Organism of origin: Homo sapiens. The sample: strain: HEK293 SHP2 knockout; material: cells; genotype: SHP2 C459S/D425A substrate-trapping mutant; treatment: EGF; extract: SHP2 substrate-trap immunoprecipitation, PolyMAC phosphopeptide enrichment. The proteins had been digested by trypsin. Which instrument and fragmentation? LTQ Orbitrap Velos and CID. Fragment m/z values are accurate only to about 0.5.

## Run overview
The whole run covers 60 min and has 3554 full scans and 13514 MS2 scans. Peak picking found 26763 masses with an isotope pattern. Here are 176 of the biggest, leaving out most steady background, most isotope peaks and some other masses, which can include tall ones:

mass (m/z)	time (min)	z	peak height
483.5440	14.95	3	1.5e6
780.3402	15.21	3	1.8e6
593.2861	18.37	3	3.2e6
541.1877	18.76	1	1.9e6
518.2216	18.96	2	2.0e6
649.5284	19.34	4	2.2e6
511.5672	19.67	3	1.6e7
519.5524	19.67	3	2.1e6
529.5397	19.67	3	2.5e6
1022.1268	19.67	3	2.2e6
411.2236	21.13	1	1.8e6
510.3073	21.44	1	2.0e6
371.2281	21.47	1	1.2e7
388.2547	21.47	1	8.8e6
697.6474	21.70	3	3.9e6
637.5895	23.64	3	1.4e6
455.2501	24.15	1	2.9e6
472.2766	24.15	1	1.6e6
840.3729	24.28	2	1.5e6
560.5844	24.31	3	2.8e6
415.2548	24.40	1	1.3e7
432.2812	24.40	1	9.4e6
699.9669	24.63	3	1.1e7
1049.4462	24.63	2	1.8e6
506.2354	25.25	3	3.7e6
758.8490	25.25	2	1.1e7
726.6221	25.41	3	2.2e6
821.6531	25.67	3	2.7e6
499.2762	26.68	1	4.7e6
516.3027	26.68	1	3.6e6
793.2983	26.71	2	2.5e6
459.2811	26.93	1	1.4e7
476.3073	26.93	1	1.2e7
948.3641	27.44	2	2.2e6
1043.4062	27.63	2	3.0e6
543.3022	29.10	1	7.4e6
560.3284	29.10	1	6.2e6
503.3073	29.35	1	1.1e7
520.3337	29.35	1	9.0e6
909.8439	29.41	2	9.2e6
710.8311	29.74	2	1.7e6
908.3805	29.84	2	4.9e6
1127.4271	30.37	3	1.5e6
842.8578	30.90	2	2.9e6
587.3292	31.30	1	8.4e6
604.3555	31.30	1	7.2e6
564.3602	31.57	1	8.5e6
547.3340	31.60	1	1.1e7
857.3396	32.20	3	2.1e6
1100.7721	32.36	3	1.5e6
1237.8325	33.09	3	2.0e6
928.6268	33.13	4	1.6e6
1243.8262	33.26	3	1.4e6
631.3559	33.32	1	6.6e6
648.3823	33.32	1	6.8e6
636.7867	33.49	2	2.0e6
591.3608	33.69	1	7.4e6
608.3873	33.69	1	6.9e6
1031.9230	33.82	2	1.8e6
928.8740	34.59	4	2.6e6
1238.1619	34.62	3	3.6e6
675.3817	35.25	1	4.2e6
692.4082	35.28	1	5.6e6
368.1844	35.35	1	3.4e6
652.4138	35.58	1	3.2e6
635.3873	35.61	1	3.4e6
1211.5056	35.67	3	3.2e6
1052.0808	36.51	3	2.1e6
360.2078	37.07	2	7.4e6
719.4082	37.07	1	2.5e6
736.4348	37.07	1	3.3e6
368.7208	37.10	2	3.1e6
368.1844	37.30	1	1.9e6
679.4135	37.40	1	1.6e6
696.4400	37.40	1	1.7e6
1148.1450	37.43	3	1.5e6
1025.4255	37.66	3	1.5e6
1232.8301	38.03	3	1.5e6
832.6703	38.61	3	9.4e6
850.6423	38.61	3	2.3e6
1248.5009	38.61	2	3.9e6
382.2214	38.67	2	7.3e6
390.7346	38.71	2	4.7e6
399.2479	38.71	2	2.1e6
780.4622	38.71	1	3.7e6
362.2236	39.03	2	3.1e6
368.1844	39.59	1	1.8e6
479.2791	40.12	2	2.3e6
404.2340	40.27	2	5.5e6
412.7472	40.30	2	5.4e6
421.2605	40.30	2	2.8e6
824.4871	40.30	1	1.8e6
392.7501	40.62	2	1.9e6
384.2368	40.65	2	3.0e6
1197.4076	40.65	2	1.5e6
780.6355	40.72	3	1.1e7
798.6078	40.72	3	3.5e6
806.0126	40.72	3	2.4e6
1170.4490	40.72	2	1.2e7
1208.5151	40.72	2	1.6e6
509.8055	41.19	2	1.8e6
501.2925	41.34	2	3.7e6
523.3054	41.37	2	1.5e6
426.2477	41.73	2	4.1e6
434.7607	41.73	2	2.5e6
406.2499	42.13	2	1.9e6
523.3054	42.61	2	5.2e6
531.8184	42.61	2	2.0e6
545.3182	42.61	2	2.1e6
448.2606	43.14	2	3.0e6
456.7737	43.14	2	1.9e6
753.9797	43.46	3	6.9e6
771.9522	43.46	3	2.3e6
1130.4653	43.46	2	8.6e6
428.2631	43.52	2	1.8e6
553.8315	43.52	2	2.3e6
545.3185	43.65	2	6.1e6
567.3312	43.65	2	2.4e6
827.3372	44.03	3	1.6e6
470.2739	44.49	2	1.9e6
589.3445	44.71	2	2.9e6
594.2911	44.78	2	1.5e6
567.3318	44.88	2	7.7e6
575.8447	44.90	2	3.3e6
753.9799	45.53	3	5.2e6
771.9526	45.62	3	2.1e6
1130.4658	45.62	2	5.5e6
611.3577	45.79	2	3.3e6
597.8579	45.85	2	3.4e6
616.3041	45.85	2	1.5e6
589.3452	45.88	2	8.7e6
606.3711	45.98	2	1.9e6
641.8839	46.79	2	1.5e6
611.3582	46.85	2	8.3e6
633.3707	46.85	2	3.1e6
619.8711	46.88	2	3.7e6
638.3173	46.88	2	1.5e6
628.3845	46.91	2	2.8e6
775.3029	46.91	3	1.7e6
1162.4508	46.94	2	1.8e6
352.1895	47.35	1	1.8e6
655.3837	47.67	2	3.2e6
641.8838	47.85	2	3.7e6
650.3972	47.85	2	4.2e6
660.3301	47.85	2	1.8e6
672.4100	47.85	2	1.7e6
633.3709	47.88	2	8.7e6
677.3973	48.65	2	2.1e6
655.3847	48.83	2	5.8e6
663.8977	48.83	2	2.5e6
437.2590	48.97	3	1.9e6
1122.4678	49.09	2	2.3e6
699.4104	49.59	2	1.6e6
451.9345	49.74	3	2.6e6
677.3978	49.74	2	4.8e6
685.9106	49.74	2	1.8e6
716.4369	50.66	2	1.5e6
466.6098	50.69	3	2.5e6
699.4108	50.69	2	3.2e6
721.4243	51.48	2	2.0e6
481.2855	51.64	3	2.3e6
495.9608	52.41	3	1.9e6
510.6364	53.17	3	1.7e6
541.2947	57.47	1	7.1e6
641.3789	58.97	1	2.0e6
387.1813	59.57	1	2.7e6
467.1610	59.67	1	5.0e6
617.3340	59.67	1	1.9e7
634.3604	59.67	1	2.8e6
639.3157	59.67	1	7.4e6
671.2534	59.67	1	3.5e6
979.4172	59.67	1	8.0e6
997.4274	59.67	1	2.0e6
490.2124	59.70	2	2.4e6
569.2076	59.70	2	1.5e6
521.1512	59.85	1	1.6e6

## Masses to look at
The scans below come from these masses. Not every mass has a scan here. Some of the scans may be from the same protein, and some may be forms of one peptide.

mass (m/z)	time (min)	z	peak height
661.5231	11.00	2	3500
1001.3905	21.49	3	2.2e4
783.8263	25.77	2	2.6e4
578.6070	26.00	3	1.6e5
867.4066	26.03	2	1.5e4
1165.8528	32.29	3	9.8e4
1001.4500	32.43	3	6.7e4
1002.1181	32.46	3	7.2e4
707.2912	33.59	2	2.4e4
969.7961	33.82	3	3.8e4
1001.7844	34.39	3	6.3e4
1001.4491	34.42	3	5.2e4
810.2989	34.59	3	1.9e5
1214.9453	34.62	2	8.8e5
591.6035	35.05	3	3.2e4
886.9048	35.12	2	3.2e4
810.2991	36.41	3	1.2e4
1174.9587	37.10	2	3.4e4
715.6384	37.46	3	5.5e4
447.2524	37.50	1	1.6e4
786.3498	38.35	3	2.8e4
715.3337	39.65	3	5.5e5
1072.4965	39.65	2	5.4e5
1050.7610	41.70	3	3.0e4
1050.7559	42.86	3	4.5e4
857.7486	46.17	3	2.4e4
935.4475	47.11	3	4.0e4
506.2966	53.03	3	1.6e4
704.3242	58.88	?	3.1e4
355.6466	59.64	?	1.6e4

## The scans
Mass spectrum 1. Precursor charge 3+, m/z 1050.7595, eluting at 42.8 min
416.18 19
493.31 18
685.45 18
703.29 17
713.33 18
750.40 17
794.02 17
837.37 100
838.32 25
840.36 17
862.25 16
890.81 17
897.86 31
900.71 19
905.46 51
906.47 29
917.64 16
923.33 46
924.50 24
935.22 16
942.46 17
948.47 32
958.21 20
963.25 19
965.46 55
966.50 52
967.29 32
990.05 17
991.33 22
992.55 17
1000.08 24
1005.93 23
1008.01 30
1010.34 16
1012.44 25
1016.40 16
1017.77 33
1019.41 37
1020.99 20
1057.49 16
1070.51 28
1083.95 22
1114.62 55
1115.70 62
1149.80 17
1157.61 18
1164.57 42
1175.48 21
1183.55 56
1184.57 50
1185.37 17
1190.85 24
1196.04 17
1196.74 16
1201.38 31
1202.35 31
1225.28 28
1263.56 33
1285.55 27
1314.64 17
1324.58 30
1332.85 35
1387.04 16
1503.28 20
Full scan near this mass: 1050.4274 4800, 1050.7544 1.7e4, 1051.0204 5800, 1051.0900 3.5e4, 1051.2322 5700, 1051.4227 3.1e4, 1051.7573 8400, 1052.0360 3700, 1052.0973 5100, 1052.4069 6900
Annotated peaks: b4 416.18, b7 703.29, y6 750.40, y7 837.37, y7 isotope 838.32, b9 923.33, b9 isotope 924.50, y16-H3PO4 2+ or y8-NH3 948.47, y8 965.46, precursor-H3PO4 3+ 1017.77, y9-NH3 1019.41, b10 1070.51, y18 2+ 1114.62, b20 2+ or b11 1157.61, y20-H3PO4 2+ 1175.48, y10 1183.55, y10 isotope 1184.57, y19 2+ 1196.04, b21 2+ 1201.38, b12 1285.55, y22 2+ 1332.85, b24 2+ 1387.04
ID: EGTQASEGYFSQS[+79.9663]QEEEFAQSEELC[+58.0055]AK, probability 65% or EGTQASEGYFS[+79.9663]QSQEEEFAQSEELC[+58.0055]AK, probability 25%

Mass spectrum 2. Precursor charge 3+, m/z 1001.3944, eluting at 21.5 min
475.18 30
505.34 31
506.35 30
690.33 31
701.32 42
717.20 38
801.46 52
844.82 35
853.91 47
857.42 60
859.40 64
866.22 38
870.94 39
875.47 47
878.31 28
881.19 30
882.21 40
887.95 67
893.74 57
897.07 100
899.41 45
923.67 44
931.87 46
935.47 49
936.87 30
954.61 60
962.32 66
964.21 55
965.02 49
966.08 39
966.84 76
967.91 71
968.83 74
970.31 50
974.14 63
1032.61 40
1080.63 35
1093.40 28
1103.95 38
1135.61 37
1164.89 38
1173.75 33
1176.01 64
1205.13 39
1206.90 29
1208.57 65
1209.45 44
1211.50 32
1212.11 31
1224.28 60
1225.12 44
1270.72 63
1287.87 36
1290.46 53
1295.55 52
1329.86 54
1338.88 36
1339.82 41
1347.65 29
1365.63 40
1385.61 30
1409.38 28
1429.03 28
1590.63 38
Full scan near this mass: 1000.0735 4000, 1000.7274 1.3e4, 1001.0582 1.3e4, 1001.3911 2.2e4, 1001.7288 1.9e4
Annotated peaks: y7 801.46, y16 2+ 897.07, b8 899.41, y17 2+ 954.61, b10 1093.40, b11 1208.57, b11 isotope 1209.45, b24-H3PO4 2+ 1270.72, y24 2+ 1287.87, y25 2+ 1338.88, y13-H2O or a12 1347.65, y13 1365.63
ID: YC[+58.0055]TETSGVHGDS[+79.9663]PYGSGTM[+15.9949]DTHSLESK as its M+2 isotope, probability 40% or YC[+58.0055]TETSGVHGDSPY[+79.9663]GSGTM[+15.9949]DTHSLESK as its M+2 isotope, probability 10% or YC[+58.0055]TETSGVHGDSPYGS[+79.9663]GTM[+15.9949]DTHSLESK as its M+2 isotope, probability 5% or anything else, probability 45%

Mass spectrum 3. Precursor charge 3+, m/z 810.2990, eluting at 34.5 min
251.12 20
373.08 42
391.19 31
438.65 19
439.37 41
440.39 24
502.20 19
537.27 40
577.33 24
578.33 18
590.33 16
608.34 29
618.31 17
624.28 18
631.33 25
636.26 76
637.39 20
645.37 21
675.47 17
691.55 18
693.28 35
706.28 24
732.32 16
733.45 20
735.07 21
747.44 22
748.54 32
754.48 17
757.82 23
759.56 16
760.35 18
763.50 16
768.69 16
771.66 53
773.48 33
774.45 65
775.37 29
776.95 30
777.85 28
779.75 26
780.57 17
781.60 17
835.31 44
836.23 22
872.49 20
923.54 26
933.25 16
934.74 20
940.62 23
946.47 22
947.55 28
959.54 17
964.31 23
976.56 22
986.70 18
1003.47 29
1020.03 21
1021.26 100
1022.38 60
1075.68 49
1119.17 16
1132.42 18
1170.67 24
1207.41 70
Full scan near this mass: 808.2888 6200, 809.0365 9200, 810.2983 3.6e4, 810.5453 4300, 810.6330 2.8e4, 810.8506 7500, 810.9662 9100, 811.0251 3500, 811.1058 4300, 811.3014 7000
Annotated peaks: a2 251.12, y2 391.19, y3-H2O 502.20, b4 537.27, y4 577.33, a5 608.34, b5-H2O 618.31, b12-H2O 2+ 631.33, b5 636.26, b5 isotope 637.39, b6 693.28, y5 706.28, b14 2+ 733.45, b7-H2O 774.45, b7-H2O isotope 775.37, y6 835.31, y6 isotope 836.23, y7 964.31, b19 2+ 1020.03, y8 1021.26, y8 isotope 1022.38, b20-H2O 2+ 1075.68, y9-H2O 1132.42, y10 1207.41
ID: DYEEVGVDSVEGEGEEEGEEY(ph), probability 99%

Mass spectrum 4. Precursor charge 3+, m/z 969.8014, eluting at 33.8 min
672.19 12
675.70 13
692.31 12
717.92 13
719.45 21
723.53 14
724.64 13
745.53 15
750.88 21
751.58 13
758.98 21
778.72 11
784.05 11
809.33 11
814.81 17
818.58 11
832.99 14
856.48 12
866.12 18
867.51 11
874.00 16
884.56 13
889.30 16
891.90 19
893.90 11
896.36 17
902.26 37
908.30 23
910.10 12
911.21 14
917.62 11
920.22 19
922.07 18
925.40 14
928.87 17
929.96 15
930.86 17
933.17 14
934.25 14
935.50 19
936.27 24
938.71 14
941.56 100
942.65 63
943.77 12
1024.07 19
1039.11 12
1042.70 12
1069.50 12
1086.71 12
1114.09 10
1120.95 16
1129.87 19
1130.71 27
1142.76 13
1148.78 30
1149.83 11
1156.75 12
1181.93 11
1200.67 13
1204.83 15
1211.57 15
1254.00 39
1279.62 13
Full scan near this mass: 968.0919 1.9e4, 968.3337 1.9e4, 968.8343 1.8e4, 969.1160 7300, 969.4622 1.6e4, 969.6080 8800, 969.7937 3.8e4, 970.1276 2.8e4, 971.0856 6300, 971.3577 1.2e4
Annotated peaks: y6 745.53, b8 809.33, y25 3+ 902.26, b18 2+ 933.17, y8 941.56, y8 isotope 942.65, y9 1042.70, y21 2+ 1148.78, y11 1200.67, b11-H2O 1211.57, y23 2+ 1254.00
ID: MAPTPIPTRS(ph)PSDSSTASTPVAEQIER as its M+1 isotope, probability 40% or MAPTPIPTRSPSDS(ph)STASTPVAEQIER as its M+1 isotope, probability 15% or MAPTPIPTRSPSDSS(ph)TASTPVAEQIER as its M+1 isotope, probability 10% or MAPTPIPTRSPS(ph)DSSTASTPVAEQIER as its M+1 isotope, probability 10% or anything else, probability 25%

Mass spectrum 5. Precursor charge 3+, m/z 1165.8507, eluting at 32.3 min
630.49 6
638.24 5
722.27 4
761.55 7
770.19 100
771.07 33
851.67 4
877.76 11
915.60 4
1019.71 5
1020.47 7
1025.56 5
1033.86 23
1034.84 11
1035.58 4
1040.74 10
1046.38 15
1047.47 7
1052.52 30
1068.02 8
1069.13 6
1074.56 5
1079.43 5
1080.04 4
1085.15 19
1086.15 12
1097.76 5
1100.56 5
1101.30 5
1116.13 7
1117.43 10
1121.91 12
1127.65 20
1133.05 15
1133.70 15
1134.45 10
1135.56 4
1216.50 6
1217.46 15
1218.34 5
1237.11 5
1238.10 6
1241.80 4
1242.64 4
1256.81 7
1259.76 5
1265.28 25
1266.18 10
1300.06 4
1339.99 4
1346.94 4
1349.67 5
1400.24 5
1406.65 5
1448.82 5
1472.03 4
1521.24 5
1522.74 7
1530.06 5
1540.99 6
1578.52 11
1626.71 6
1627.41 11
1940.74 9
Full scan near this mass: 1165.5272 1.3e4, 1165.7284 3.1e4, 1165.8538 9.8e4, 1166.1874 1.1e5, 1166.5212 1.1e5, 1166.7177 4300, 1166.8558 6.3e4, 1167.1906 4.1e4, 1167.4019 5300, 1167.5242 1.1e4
Annotated peaks: y6 630.49, y15 2+ 770.19, y17 2+ 877.76, y20 2+ 1033.86, b10-H2O 1046.38, b10-H2O isotope 1047.47, y30 3+ or y31-H3PO4 3+ 1052.52, y31 3+ 1085.15, b11-H2O or y21 2+ 1117.43, y32 3+ 1127.65, y24 2+ 1265.28, y27 2+ 1448.82, y29-H3PO4 2+ 1472.03, y30 2+ 1578.52, b18-NH3 1940.74
ID: DQPDGSSLS(ph)PAQS(ph)PSQSQPPAASSLREPGLESK, probability 40% or DQPDGSS(ph)LSPAQS(ph)PSQSQPPAASSLREPGLESK, probability 30% or DQPDGS(ph)SLSPAQS(ph)PSQSQPPAASSLREPGLESK, probability 15% or anything else, probability 15%

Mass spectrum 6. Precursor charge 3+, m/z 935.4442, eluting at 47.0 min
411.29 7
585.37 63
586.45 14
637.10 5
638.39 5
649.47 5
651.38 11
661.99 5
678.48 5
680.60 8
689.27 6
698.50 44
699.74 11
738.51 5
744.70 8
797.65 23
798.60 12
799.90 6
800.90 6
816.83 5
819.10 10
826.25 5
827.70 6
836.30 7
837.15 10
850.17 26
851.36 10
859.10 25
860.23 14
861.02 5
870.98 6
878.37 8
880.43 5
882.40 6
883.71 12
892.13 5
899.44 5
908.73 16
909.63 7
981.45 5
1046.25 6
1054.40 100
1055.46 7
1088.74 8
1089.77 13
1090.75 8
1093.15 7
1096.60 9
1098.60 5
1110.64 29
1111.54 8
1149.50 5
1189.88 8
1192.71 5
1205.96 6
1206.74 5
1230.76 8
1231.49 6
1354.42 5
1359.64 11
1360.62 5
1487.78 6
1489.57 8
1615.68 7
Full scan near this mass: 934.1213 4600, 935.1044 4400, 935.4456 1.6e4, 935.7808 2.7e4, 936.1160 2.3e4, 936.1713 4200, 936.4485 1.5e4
Annotated peaks: b4 411.29, y5 585.37, y5 isotope 586.45, y6 698.50, y7 797.65, y7 isotope 798.60, b13-H2O 2+ 850.17, b13 2+ 859.10, y8-NH3 908.73, y8-NH3 isotope 909.63, b16 2+ 1054.40, y9 1088.74, b17 2+ 1110.64, y10 1189.88, b9 1230.76, b10 1359.64, b10 isotope 1360.62, b11 1487.78, b12 1615.68
ID: (pyro)-QDLAY(ph)ERQYEQQTYQVIPEVIK, probability 80% or (pyro)-QDLAYERQY(ph)EQQTYQVIPEVIK, probability 10%

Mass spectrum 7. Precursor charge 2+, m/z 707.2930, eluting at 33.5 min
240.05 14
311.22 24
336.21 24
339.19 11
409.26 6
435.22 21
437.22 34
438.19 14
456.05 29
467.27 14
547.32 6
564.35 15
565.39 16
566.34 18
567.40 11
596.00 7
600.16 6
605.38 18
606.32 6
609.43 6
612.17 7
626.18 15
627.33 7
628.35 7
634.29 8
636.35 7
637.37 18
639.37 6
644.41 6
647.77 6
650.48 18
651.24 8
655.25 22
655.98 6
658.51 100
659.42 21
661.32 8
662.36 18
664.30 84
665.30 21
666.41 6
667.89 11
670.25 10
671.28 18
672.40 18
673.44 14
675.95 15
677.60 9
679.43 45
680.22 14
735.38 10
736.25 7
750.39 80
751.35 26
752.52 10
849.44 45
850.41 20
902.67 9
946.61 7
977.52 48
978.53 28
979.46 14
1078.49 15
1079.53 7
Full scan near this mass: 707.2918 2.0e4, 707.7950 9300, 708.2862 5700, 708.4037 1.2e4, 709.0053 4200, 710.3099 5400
Annotated peaks: y2 336.21, b4-H3PO4 339.19, a4 409.26, y3 435.22, b4 437.22, b4 isotope 438.19, b5-H3PO4 467.27, y4 564.35, b5 565.39, b6-H3PO4 566.34, a6 636.35, b7-H3PO4 637.37, precursor-H3PO4 2+ 658.51, y5-H2O 661.32, y5-NH3 662.36, b6 664.30, b6 isotope 665.30, y5 679.43, b7 735.38, y6 750.39, y6 isotope 751.35, y7 849.44, y8 977.52, y8 isotope 978.53, b10 1078.49, b10 isotope 1079.53
ID: [+42.0106]-AS[+79.9663]GVQVADEVC[+58.0055]R, probability 90%

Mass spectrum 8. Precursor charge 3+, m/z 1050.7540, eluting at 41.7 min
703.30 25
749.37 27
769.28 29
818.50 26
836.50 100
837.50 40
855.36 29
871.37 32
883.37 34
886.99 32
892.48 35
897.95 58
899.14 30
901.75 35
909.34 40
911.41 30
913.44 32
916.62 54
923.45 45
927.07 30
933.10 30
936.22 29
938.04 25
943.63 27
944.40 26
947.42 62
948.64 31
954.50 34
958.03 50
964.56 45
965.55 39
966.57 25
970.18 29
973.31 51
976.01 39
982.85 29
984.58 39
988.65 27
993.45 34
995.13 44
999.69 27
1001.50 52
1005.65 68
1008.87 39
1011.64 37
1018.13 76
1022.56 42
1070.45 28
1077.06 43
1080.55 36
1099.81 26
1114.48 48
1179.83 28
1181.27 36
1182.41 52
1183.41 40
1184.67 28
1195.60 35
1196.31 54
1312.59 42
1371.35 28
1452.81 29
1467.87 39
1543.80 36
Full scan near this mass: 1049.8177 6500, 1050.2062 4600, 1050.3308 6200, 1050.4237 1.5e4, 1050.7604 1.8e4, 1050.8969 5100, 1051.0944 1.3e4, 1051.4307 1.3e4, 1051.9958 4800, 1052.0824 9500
Annotated peaks: b7 703.30, b15 2+ 855.36, b9 923.45, b17 2+ 984.58, precursor-H3PO4 3+ 1018.13, b10 1070.45, y18 2+ 1114.48, y19 2+ 1196.31, y11 1312.59, b13 1452.81
ID: EGTQASEGYFS[+79.9663]QSQEEEFAQSEELC[+58.0055]AK, probability 45% or EGTQASEGYFSQS[+79.9663]QEEEFAQSEELC[+58.0055]AK, probability 40% or anything else, probability 15%

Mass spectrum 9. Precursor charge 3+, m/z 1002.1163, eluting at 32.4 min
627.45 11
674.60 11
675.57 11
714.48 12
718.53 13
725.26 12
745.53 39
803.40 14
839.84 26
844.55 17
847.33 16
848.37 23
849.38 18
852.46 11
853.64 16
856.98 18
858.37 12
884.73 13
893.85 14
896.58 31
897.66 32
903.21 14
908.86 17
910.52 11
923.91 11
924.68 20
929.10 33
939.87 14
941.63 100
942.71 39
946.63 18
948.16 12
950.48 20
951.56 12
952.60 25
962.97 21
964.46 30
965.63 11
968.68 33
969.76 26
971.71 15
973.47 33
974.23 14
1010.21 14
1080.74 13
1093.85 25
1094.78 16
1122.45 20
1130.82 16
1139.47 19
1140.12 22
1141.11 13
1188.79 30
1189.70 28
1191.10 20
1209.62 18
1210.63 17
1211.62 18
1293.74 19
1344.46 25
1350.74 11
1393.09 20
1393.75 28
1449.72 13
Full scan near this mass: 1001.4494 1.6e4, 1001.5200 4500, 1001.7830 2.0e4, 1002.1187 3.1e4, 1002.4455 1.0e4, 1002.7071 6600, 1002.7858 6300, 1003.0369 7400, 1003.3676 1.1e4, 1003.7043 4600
Annotated peaks: b6 627.45, y5 674.60, y6 745.53, y7 844.55, y24 3+ or y25-H3PO4 3+ 896.58, b17 2+ 897.66, y25 3+ 929.10, y8 941.63, y8 isotope 942.71, precursor-H3PO4 3+ 968.68, y9 1122.45, y20 2+ 1140.12, y21 2+ 1188.79, y10 1209.62, y10 isotope 1210.63, b24 2+ or y23 2+ 1293.74, y24 2+ 1344.46, y25 2+ 1393.09
ID: M(ox)APTPIPTRS(ph)PSDSSTAST(ph)PVAEQIER as its M+2 isotope, probability 45% or M(ox)APTPIPTRSPS(ph)DSSTAST(ph)PVAEQIER as its M+2 isotope, probability 10% or M(ox)APTPIPTRS(ph)PSDSSTAS(ph)TPVAEQIER as its M+2 isotope, probability 10% or M(ox)APTPIPTRSPSDS(ph)STAST(ph)PVAEQIER as its M+2 isotope, probability 5% or anything else, probability 30%

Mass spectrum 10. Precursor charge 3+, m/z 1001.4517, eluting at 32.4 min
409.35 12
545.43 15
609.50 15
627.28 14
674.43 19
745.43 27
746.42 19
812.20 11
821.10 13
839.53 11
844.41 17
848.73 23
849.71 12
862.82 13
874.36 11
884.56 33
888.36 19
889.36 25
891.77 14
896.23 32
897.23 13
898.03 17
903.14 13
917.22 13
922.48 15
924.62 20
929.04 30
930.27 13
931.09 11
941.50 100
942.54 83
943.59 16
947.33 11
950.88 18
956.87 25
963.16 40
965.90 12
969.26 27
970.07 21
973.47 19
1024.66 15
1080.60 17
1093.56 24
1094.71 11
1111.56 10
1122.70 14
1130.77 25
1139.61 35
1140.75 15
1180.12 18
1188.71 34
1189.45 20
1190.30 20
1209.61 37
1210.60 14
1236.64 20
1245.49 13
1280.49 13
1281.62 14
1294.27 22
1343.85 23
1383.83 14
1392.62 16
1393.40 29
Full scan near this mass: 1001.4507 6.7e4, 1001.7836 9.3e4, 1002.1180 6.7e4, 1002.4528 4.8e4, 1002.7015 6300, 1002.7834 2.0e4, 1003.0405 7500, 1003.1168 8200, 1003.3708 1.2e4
Annotated peaks: y4 545.43, b6 627.28, y5 674.43, y6 745.43, y7 844.41, b17-H3PO4 2+ 848.73, y25 3+ 929.04, y8 941.50, precursor-H3PO4 3+ 969.26, y9-H3PO4 1024.66, y10-H3PO4 1111.56, y9 1122.70, y21-H3PO4 2+ or y20 2+ 1139.61, y21 2+ 1188.71, y10 1209.61, y10 isotope 1210.60, b11 or y22 2+ 1245.49, y11 1280.49, y25-H3PO4 2+ or y24 2+ 1343.85, y25 2+ 1392.62
ID: M(ox)APTPIPTRS(ph)PSDSSTAST(ph)PVAEQIER, probability 35% or M(ox)APTPIPTRSPS(ph)DSSTAST(ph)PVAEQIER, probability 15% or M(ox)APTPIPTRSPSDS(ph)STAST(ph)PVAEQIER, probability 15% or M(ox)APTPIPTRSPSDSS(ph)TAST(ph)PVAEQIER, probability 10% or anything else, probability 25%

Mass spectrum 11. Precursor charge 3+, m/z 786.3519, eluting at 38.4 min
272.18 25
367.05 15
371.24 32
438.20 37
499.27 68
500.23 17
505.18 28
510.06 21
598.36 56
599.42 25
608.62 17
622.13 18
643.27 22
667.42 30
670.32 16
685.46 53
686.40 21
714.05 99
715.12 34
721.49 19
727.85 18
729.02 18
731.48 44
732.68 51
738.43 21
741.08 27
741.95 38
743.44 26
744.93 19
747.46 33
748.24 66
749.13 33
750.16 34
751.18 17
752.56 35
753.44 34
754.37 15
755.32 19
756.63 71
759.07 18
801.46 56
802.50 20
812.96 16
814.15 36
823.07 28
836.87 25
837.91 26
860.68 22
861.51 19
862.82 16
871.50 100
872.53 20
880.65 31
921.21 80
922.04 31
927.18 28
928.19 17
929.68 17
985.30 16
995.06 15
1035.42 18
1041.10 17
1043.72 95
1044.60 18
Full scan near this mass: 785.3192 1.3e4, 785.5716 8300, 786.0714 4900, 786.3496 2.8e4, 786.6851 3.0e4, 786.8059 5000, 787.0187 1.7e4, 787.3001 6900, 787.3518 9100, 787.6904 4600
Annotated peaks: y2 272.18, y3 371.24, y4 499.27, y4 isotope 500.23, y5 598.36, y5 isotope 599.42, y6-H2O 667.42, y6 685.46, y6 isotope 686.40, b7 731.48, y7-H2O 738.43, b13-H3PO4 2+ 752.56, b13 2+ 801.46, y13 2+ 814.15, b14 2+ 836.87, b15 2+ 880.65, y15 2+ 927.18, b18 2+ 1043.72
ID: (pyro)-QPAPKPEPSFS(ph)EY(ph)ASVQVPR, probability 60% or (pyro)-QPAPKPEPS(ph)FSEY(ph)ASVQVPR, probability 30% or (pyro)-QPAPKPEPS(ph)FS(ph)EYASVQVPR, probability 10%

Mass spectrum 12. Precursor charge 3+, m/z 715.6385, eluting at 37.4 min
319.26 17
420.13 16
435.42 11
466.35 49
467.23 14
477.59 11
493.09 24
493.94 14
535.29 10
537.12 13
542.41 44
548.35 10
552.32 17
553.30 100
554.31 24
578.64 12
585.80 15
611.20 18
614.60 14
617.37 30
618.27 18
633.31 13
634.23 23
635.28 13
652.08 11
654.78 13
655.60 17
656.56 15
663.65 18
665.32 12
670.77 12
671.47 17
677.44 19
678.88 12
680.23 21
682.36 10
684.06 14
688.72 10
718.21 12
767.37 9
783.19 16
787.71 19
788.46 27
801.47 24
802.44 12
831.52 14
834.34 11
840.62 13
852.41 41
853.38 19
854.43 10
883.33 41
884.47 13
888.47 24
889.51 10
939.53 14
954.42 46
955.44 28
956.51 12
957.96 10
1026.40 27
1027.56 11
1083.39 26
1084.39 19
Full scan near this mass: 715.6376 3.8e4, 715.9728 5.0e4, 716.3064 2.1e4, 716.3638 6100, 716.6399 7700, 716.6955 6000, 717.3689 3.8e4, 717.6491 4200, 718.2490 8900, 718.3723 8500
Annotated peaks: y3 319.26, y4 466.35, y4 isotope 467.23, y5-H2O 535.29, b10 2+ 542.41, b5 548.35, y5 553.30, y5 isotope 554.31, b11 2+ 585.80, b6-H3PO4 617.37, y6-H2O 682.36, y7 801.47, y7 isotope 802.44, b16 2+ 840.62, b8 883.33, b8 isotope 884.47, y8 888.47, y8 isotope 889.51, b9 954.42, b9 isotope 955.44, b10 1083.39, b10 isotope 1084.39
ID: (pyro)-QAHDLS(ph)PAAESSSTFSFSGR, probability 95%

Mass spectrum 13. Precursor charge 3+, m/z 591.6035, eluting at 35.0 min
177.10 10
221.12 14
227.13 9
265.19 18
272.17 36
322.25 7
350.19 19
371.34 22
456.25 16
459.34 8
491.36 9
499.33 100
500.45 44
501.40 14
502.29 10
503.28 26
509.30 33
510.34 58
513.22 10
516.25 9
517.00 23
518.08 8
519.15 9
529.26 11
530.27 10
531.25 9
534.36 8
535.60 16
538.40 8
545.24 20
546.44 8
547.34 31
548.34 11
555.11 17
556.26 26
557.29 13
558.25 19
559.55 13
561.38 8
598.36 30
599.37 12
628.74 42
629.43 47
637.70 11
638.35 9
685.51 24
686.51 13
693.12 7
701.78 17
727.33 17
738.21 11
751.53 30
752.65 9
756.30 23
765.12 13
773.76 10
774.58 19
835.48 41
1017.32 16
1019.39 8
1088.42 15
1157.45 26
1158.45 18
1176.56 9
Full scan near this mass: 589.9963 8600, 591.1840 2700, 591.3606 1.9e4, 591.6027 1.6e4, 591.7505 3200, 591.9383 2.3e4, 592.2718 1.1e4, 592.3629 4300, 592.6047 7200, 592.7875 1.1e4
Annotated peaks: b2 227.13, y2 272.17, y3 371.34, y4 499.33, b8 2+ 509.30, b5 558.25, y5 598.36, y5 isotope 599.37, b11-H2O 2+ 628.74, b11 2+ 637.70, y6 685.51, y6 isotope 686.51, b12 2+ 701.78, b13 2+ 751.53, y7 or b7-H2O 756.30, y13 2+ 773.76, b8 1017.32, b9 1088.42, b10-H2O 1157.45, b10-H2O isotope 1158.45
ID: PEPSFSEY(ph)ASVQVPR, probability 90%

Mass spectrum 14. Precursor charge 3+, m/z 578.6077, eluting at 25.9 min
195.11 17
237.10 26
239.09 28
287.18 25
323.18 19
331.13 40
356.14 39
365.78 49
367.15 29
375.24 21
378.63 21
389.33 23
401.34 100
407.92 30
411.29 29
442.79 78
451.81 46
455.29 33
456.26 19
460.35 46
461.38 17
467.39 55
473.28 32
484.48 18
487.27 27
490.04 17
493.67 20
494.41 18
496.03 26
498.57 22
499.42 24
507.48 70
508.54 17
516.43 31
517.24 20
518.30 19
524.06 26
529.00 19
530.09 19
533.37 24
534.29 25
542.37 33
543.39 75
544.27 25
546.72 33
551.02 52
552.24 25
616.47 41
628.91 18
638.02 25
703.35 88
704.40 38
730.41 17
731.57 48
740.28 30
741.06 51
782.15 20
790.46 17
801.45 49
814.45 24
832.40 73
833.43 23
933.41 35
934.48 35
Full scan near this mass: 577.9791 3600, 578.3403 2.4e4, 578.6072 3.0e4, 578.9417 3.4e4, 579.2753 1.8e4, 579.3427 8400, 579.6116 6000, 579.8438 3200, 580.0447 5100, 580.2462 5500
Annotated peaks: b2 237.10, b6 2+ 365.78, y3 389.33, b7 2+ 401.34, b8 2+ 451.81, y4 460.35, y4 isotope 461.38, y7 2+ 467.39, b4 487.27, b9 2+ 516.43, b5 616.47, b10-H2O 2+ 628.91, b10 2+ 638.02, y5 703.35, y5 isotope 704.40, b6 730.41, b7 801.45, y6 832.40, y6 isotope 833.43, y7 933.41
ID: HVHLENATEY(ph)ATLR, probability 99%

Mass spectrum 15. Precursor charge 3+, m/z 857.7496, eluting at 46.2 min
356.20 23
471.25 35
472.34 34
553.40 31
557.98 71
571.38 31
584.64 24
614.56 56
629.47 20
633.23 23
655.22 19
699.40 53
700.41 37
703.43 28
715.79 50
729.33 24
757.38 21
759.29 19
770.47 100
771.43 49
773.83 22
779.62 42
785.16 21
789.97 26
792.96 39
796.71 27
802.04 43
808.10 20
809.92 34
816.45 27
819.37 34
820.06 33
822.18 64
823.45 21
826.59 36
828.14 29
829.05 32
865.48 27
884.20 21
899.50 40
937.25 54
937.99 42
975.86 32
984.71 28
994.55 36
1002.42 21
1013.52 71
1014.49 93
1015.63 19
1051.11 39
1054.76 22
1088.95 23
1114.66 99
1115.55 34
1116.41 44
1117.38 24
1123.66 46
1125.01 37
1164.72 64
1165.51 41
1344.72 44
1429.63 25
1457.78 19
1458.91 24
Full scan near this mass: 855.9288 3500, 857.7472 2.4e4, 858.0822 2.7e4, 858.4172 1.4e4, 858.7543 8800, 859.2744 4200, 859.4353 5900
Annotated peaks: y4 471.25, y9 2+ 557.98, b5 571.38, y6 or b6 699.40, b13 2+ or y12 2+ 729.33, y7 770.47, y7 isotope 771.43, y13 2+ 779.62, y14-H2O 2+ 828.14, b8 899.50, y16 2+ or b16 2+ 937.25, b17 2+ 994.55, y8 1013.52, b9 1014.49, b9 isotope 1015.63, y19 2+ or y9 1114.66, b20 2+ 1164.72, b12 1344.72, b13 1457.78
ID: EITQVQSLDTNDITY(ph)ADLNLPK, probability 98%

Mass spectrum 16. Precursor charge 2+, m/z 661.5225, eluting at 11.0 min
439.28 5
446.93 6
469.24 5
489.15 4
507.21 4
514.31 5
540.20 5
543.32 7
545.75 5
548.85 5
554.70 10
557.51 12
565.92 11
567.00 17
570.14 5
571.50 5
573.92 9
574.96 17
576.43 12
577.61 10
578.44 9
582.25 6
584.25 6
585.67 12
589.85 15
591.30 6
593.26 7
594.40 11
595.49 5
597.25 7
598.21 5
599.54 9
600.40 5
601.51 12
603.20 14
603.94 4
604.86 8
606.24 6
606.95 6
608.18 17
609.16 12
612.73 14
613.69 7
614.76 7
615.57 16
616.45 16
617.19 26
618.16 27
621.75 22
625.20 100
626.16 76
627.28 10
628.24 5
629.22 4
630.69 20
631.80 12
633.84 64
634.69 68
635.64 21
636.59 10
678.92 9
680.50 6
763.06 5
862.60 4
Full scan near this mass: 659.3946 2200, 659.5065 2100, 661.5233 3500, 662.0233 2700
Annotated peaks: -
ID: no reliable match

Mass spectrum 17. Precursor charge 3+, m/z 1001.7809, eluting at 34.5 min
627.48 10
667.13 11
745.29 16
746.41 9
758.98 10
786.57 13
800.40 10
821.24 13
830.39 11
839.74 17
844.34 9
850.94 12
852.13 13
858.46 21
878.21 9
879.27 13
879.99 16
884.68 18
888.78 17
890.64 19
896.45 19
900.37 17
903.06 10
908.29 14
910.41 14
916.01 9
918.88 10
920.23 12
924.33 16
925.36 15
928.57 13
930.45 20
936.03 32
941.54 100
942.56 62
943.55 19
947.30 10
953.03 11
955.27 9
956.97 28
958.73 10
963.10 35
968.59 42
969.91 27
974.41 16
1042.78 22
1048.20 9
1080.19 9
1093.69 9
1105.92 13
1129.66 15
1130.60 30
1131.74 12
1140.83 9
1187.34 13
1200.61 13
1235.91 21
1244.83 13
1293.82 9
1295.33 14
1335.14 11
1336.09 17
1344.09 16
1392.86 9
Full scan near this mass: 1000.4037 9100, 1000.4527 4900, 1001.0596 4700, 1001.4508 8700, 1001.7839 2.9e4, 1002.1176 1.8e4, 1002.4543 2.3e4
Annotated peaks: b6 627.48, y6 745.29, y6 isotope 746.41, b14-H3PO4 2+ 758.98, y7 844.34, y8 941.54, y8 isotope 942.56, precursor-H3PO4 3+ 968.59, b20 2+ 1080.19, y10 or b21 2+ 1129.66, b10-H2O 1130.60, b10-H2O isotope 1131.74, y11 1200.61, y23 2+ or b24 2+ 1293.82, y25 2+ 1392.86
ID: M(ox)APTPIPTRS(ph)PSDS(ph)STASTPVAEQIER as its M+1 isotope, probability 20% or M(ox)APTPIPTRS(ph)PS(ph)DSSTASTPVAEQIER as its M+1 isotope, probability 20% or M(ox)APTPIPTRS(ph)PSDSS(ph)TASTPVAEQIER as its M+1 isotope, probability 10% or M(ox)APTPIPT(ph)RS(ph)PSDSSTASTPVAEQIER as its M+1 isotope, probability 5% or anything else, probability 45%

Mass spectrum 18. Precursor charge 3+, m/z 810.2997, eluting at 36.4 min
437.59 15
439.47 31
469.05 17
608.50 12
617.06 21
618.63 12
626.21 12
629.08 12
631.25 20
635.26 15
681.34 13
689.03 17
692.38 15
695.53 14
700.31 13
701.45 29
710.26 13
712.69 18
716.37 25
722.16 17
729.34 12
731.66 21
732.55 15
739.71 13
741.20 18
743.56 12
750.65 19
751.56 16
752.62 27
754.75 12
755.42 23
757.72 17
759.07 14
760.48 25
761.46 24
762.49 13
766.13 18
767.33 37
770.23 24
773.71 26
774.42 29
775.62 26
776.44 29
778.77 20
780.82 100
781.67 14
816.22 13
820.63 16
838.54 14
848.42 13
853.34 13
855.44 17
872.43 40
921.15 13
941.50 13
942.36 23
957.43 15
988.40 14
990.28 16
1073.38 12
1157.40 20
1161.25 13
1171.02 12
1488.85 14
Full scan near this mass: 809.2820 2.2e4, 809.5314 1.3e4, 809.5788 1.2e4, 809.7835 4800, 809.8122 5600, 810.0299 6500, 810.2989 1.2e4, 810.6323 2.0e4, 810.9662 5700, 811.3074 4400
Annotated peaks: y5 626.21, b5 716.37, y6 755.42, b14 2+ 773.71, b7 872.43, y8 941.50
ID: DY(ph)EEVGVDSVEGEGEEEGEEY, probability 75% or DYEEVGVDS(ph)VEGEGEEEGEEY, probability 10%

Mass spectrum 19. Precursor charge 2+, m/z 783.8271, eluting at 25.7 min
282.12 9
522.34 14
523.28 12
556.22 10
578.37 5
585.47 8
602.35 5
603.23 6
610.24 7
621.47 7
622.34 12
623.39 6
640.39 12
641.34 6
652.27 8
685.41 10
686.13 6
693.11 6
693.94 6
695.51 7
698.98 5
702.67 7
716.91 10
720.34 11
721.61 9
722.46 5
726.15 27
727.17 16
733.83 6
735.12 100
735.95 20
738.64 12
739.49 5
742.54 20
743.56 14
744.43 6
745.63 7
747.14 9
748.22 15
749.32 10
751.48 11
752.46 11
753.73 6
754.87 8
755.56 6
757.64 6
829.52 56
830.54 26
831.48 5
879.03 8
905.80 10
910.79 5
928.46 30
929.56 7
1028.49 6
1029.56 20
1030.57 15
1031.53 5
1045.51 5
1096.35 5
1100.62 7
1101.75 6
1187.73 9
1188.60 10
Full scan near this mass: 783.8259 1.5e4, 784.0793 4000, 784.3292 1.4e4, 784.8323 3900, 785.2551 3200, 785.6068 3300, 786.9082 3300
Annotated peaks: b3-H3PO4 282.12, y4 522.34, b6-H2O 621.47, b7-H3PO4 640.39, b7-H3PO4 isotope 641.34, y5 685.41, b7-H2O 720.34, precursor-H3PO4 2+ 735.12, y6 742.54, y7 829.52, y7 isotope 830.54, y8 928.46, y8 isotope 929.56, y9 1029.56, y9 isotope 1030.57, b10 1045.51, y10 1100.62, y10 isotope 1101.75, y11 1187.73
ID: S(ph)PDSATVSGYDIM(ox)K, probability 95%

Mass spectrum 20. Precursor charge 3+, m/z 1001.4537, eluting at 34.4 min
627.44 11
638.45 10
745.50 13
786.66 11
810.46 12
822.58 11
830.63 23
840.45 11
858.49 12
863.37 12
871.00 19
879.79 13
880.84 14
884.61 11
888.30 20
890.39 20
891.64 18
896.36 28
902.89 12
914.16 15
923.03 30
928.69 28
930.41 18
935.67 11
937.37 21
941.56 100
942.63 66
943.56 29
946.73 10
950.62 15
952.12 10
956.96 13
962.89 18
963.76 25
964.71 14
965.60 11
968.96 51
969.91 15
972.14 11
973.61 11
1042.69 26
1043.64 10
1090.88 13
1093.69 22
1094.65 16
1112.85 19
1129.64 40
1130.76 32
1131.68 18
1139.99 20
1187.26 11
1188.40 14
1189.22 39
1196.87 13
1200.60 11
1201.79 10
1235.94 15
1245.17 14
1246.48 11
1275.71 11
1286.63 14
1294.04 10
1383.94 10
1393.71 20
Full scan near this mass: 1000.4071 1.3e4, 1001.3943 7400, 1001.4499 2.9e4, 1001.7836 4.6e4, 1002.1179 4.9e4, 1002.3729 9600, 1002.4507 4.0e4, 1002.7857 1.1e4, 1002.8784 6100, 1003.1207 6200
Annotated peaks: b6 627.44, y6 745.50, y16-H3PO4 2+ or y22 3+ 830.63, b17 2+ 937.37, y8 941.56, y8 isotope 942.63, precursor-H3PO4 3+ 968.96, y9 1042.69, y9 isotope 1043.64, y10 1129.64, y10 isotope 1130.76, y11 1200.60, y11 isotope 1201.79, b24 2+ or y23 2+ 1294.04
ID: M(ox)APTPIPTRS(ph)PSDS(ph)STASTPVAEQIER, probability 15% or M(ox)APTPIPTRS(ph)PSDSS(ph)TASTPVAEQIER, probability 10% or M(ox)APTPIPTRSPS(ph)DS(ph)STASTPVAEQIER, probability 10% or M(ox)APTPIPTRSPS(ph)DSS(ph)TASTPVAEQIER, probability 10% or anything else, probability 55%

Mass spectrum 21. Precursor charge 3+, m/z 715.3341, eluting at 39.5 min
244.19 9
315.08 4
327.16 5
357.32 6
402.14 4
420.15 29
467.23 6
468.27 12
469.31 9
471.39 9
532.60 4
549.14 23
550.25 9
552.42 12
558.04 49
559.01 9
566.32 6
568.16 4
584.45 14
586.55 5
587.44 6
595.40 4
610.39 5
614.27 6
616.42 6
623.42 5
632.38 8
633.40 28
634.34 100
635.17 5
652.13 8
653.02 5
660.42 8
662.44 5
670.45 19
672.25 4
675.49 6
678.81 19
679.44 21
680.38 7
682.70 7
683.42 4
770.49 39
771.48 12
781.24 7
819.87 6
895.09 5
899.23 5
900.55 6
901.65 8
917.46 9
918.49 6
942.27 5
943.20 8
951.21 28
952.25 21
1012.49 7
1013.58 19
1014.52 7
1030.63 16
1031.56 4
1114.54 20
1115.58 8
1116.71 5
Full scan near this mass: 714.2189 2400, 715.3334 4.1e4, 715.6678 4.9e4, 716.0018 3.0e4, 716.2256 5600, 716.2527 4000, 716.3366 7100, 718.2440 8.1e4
Annotated peaks: y2 244.19, y3 357.32, y4 471.39, y9 2+ 558.04, y5 584.45, b5 587.44, a6 660.42, b6-H2O 670.45, b11-H2O 2+ 678.81, y7 770.49, y7 isotope 771.48, b8 917.46, b8 isotope 918.49, b16 2+ 951.21, b9-H2O 1012.49, y8 1013.58, y8 isotope 1014.52, b9 1030.63, b9 isotope 1031.56, y9 1114.54, y9 isotope 1115.58
ID: EITQDTNDITY(ph)ADLNLPK, probability 98%

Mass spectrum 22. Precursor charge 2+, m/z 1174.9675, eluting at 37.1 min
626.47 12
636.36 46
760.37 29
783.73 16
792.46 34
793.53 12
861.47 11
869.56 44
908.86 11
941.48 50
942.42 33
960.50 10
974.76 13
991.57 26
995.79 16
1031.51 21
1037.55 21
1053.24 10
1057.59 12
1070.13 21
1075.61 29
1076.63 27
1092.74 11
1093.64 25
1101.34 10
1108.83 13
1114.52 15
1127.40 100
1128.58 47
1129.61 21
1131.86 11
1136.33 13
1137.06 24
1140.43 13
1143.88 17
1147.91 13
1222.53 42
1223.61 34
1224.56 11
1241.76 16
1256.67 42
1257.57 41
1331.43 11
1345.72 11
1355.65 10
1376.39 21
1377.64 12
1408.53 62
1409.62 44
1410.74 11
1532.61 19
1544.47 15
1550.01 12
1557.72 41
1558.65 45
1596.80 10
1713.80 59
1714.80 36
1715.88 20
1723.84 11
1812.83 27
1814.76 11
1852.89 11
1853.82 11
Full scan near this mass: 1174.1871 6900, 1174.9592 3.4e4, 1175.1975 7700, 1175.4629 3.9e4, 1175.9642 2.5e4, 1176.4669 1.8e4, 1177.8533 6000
Against scan 3, the neutral mass is about 79.95 Da lighter. Shared peaks include that scan's b5. Shifted by that mass: that scan's y5 to 626.47, y8 to 941.48, y10 to 1127.40.
Annotated peaks: y5 626.47, b5 636.36, b7 792.46, b7 isotope 793.53, y8 941.48, y8 isotope 942.42, b10-H2O 1075.61, b10 1093.64, y10 1127.40, y10 isotope 1128.58, b11 1222.53, b11 isotope 1223.61, y11 1256.67, y11 isotope 1257.57, y12 1355.65, b13 1408.53, b13 isotope 1409.62, y14 1557.72, y14 isotope 1558.65, y16 1713.80, y16 isotope 1714.80, b16 1723.84, y17 1812.83, b17 1852.89, b17 isotope 1853.82
ID: DYEEVGVDSVEGEGEEEGEEY, probability 99%

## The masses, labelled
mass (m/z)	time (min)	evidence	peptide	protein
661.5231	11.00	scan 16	not assigned	-
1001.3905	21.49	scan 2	YC[+58.0055]TETSGVHGDS[+79.9663]PYGSGTM[+15.9949]DTHSLESK as its M+2 isotope (only a guess)	SVIL, if the peptide is right
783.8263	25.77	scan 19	S(ph)PDSATVSGYDIM(ox)K	MPRIP
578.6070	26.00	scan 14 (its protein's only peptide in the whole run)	HVHLENATEY(ph)ATLR	C11orf52 (rests on one peptide)
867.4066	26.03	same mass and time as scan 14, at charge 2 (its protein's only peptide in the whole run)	HVHLENATEY(ph)ATLR	C11orf52 (rests on one peptide)
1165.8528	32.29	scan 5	DQPDGSSLS(ph)PAQS(ph)PSQSQPPAASSLREPGLESK (site uncertain)	MPRIP
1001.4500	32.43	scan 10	M(ox)APTPIPTRS(ph)PSDSSTAST(ph)PVAEQIER (only a guess)	DBN1, if the peptide is right
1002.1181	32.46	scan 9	M(ox)APTPIPTRS(ph)PSDSSTAST(ph)PVAEQIER as its M+2 isotope (only a guess)	DBN1, if the peptide is right
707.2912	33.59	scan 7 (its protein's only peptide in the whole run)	[+42.0106]-AS[+79.9663]GVQVADEVC[+58.0055]R	DSTN (rests on one peptide)
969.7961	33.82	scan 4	MAPTPIPTRS(ph)PSDSSTASTPVAEQIER as its M+1 isotope (only a guess)	DBN1, if the peptide is right
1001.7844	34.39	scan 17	M(ox)APTPIPTRS(ph)PSDS(ph)STASTPVAEQIER as its M+1 isotope (only a guess)	DBN1, if the peptide is right
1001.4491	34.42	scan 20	M(ox)APTPIPTRS(ph)PSDS(ph)STASTPVAEQIER (only a guess)	DBN1, if the peptide is right
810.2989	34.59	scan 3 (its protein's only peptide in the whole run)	DYEEVGVDSVEGEGEEEGEEY(ph)	TUBA1A (or a close relative) (rests on one peptide)
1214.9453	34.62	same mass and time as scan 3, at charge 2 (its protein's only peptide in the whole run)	DYEEVGVDSVEGEGEEEGEEY(ph)	TUBA1A (or a close relative) (rests on one peptide)
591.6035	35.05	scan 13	PEPSFSEY(ph)ASVQVPR	SIRPA
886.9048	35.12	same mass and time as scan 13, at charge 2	PEPSFSEY(ph)ASVQVPR	SIRPA
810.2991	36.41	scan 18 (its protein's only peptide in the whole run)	DY(ph)EEVGVDSVEGEGEEEGEEY (site uncertain)	TUBA1A (or a close relative) (rests on one peptide)
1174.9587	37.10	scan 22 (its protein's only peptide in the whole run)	DYEEVGVDSVEGEGEEEGEEY	TUBA1A (or a close relative) (rests on one peptide)
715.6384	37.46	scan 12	(pyro)-QAHDLS(ph)PAAESSSTFSFSGR	SVIL
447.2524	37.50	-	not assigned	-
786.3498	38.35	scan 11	(pyro)-QPAPKPEPSFS(ph)EY(ph)ASVQVPR (site uncertain)	SIRPA
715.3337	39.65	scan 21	EITQDTNDITY(ph)ADLNLPK	SIRPA
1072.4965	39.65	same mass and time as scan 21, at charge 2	EITQDTNDITY(ph)ADLNLPK	SIRPA
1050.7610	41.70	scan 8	EGTQASEGYFS[+79.9663]QSQEEEFAQSEELC[+58.0055]AK (site uncertain)	DBN1
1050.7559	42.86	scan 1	EGTQASEGYFSQS[+79.9663]QEEEFAQSEELC[+58.0055]AK (site uncertain)	DBN1
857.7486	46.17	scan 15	EITQVQSLDTNDITY(ph)ADLNLPK	a variant or close relative of SIRPA
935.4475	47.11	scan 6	(pyro)-QDLAY(ph)ERQYEQQTYQVIPEVIK (site uncertain)	EIF3L
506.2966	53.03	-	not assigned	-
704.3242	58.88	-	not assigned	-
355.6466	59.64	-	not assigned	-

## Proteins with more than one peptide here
- Scans 5 and 19: 2 peptides of Myosin phosphatase Rho-interacting protein (MPRIP, Q6WCQ1). These scans cover residues 212-244 and 977-990 of its 1025 residues.
- Scans 11, 13, 15 and 21: 4 peptides of Tyrosine-protein phosphatase non-receptor type substrate 1 (SIRPA, P78324) or of its close relatives.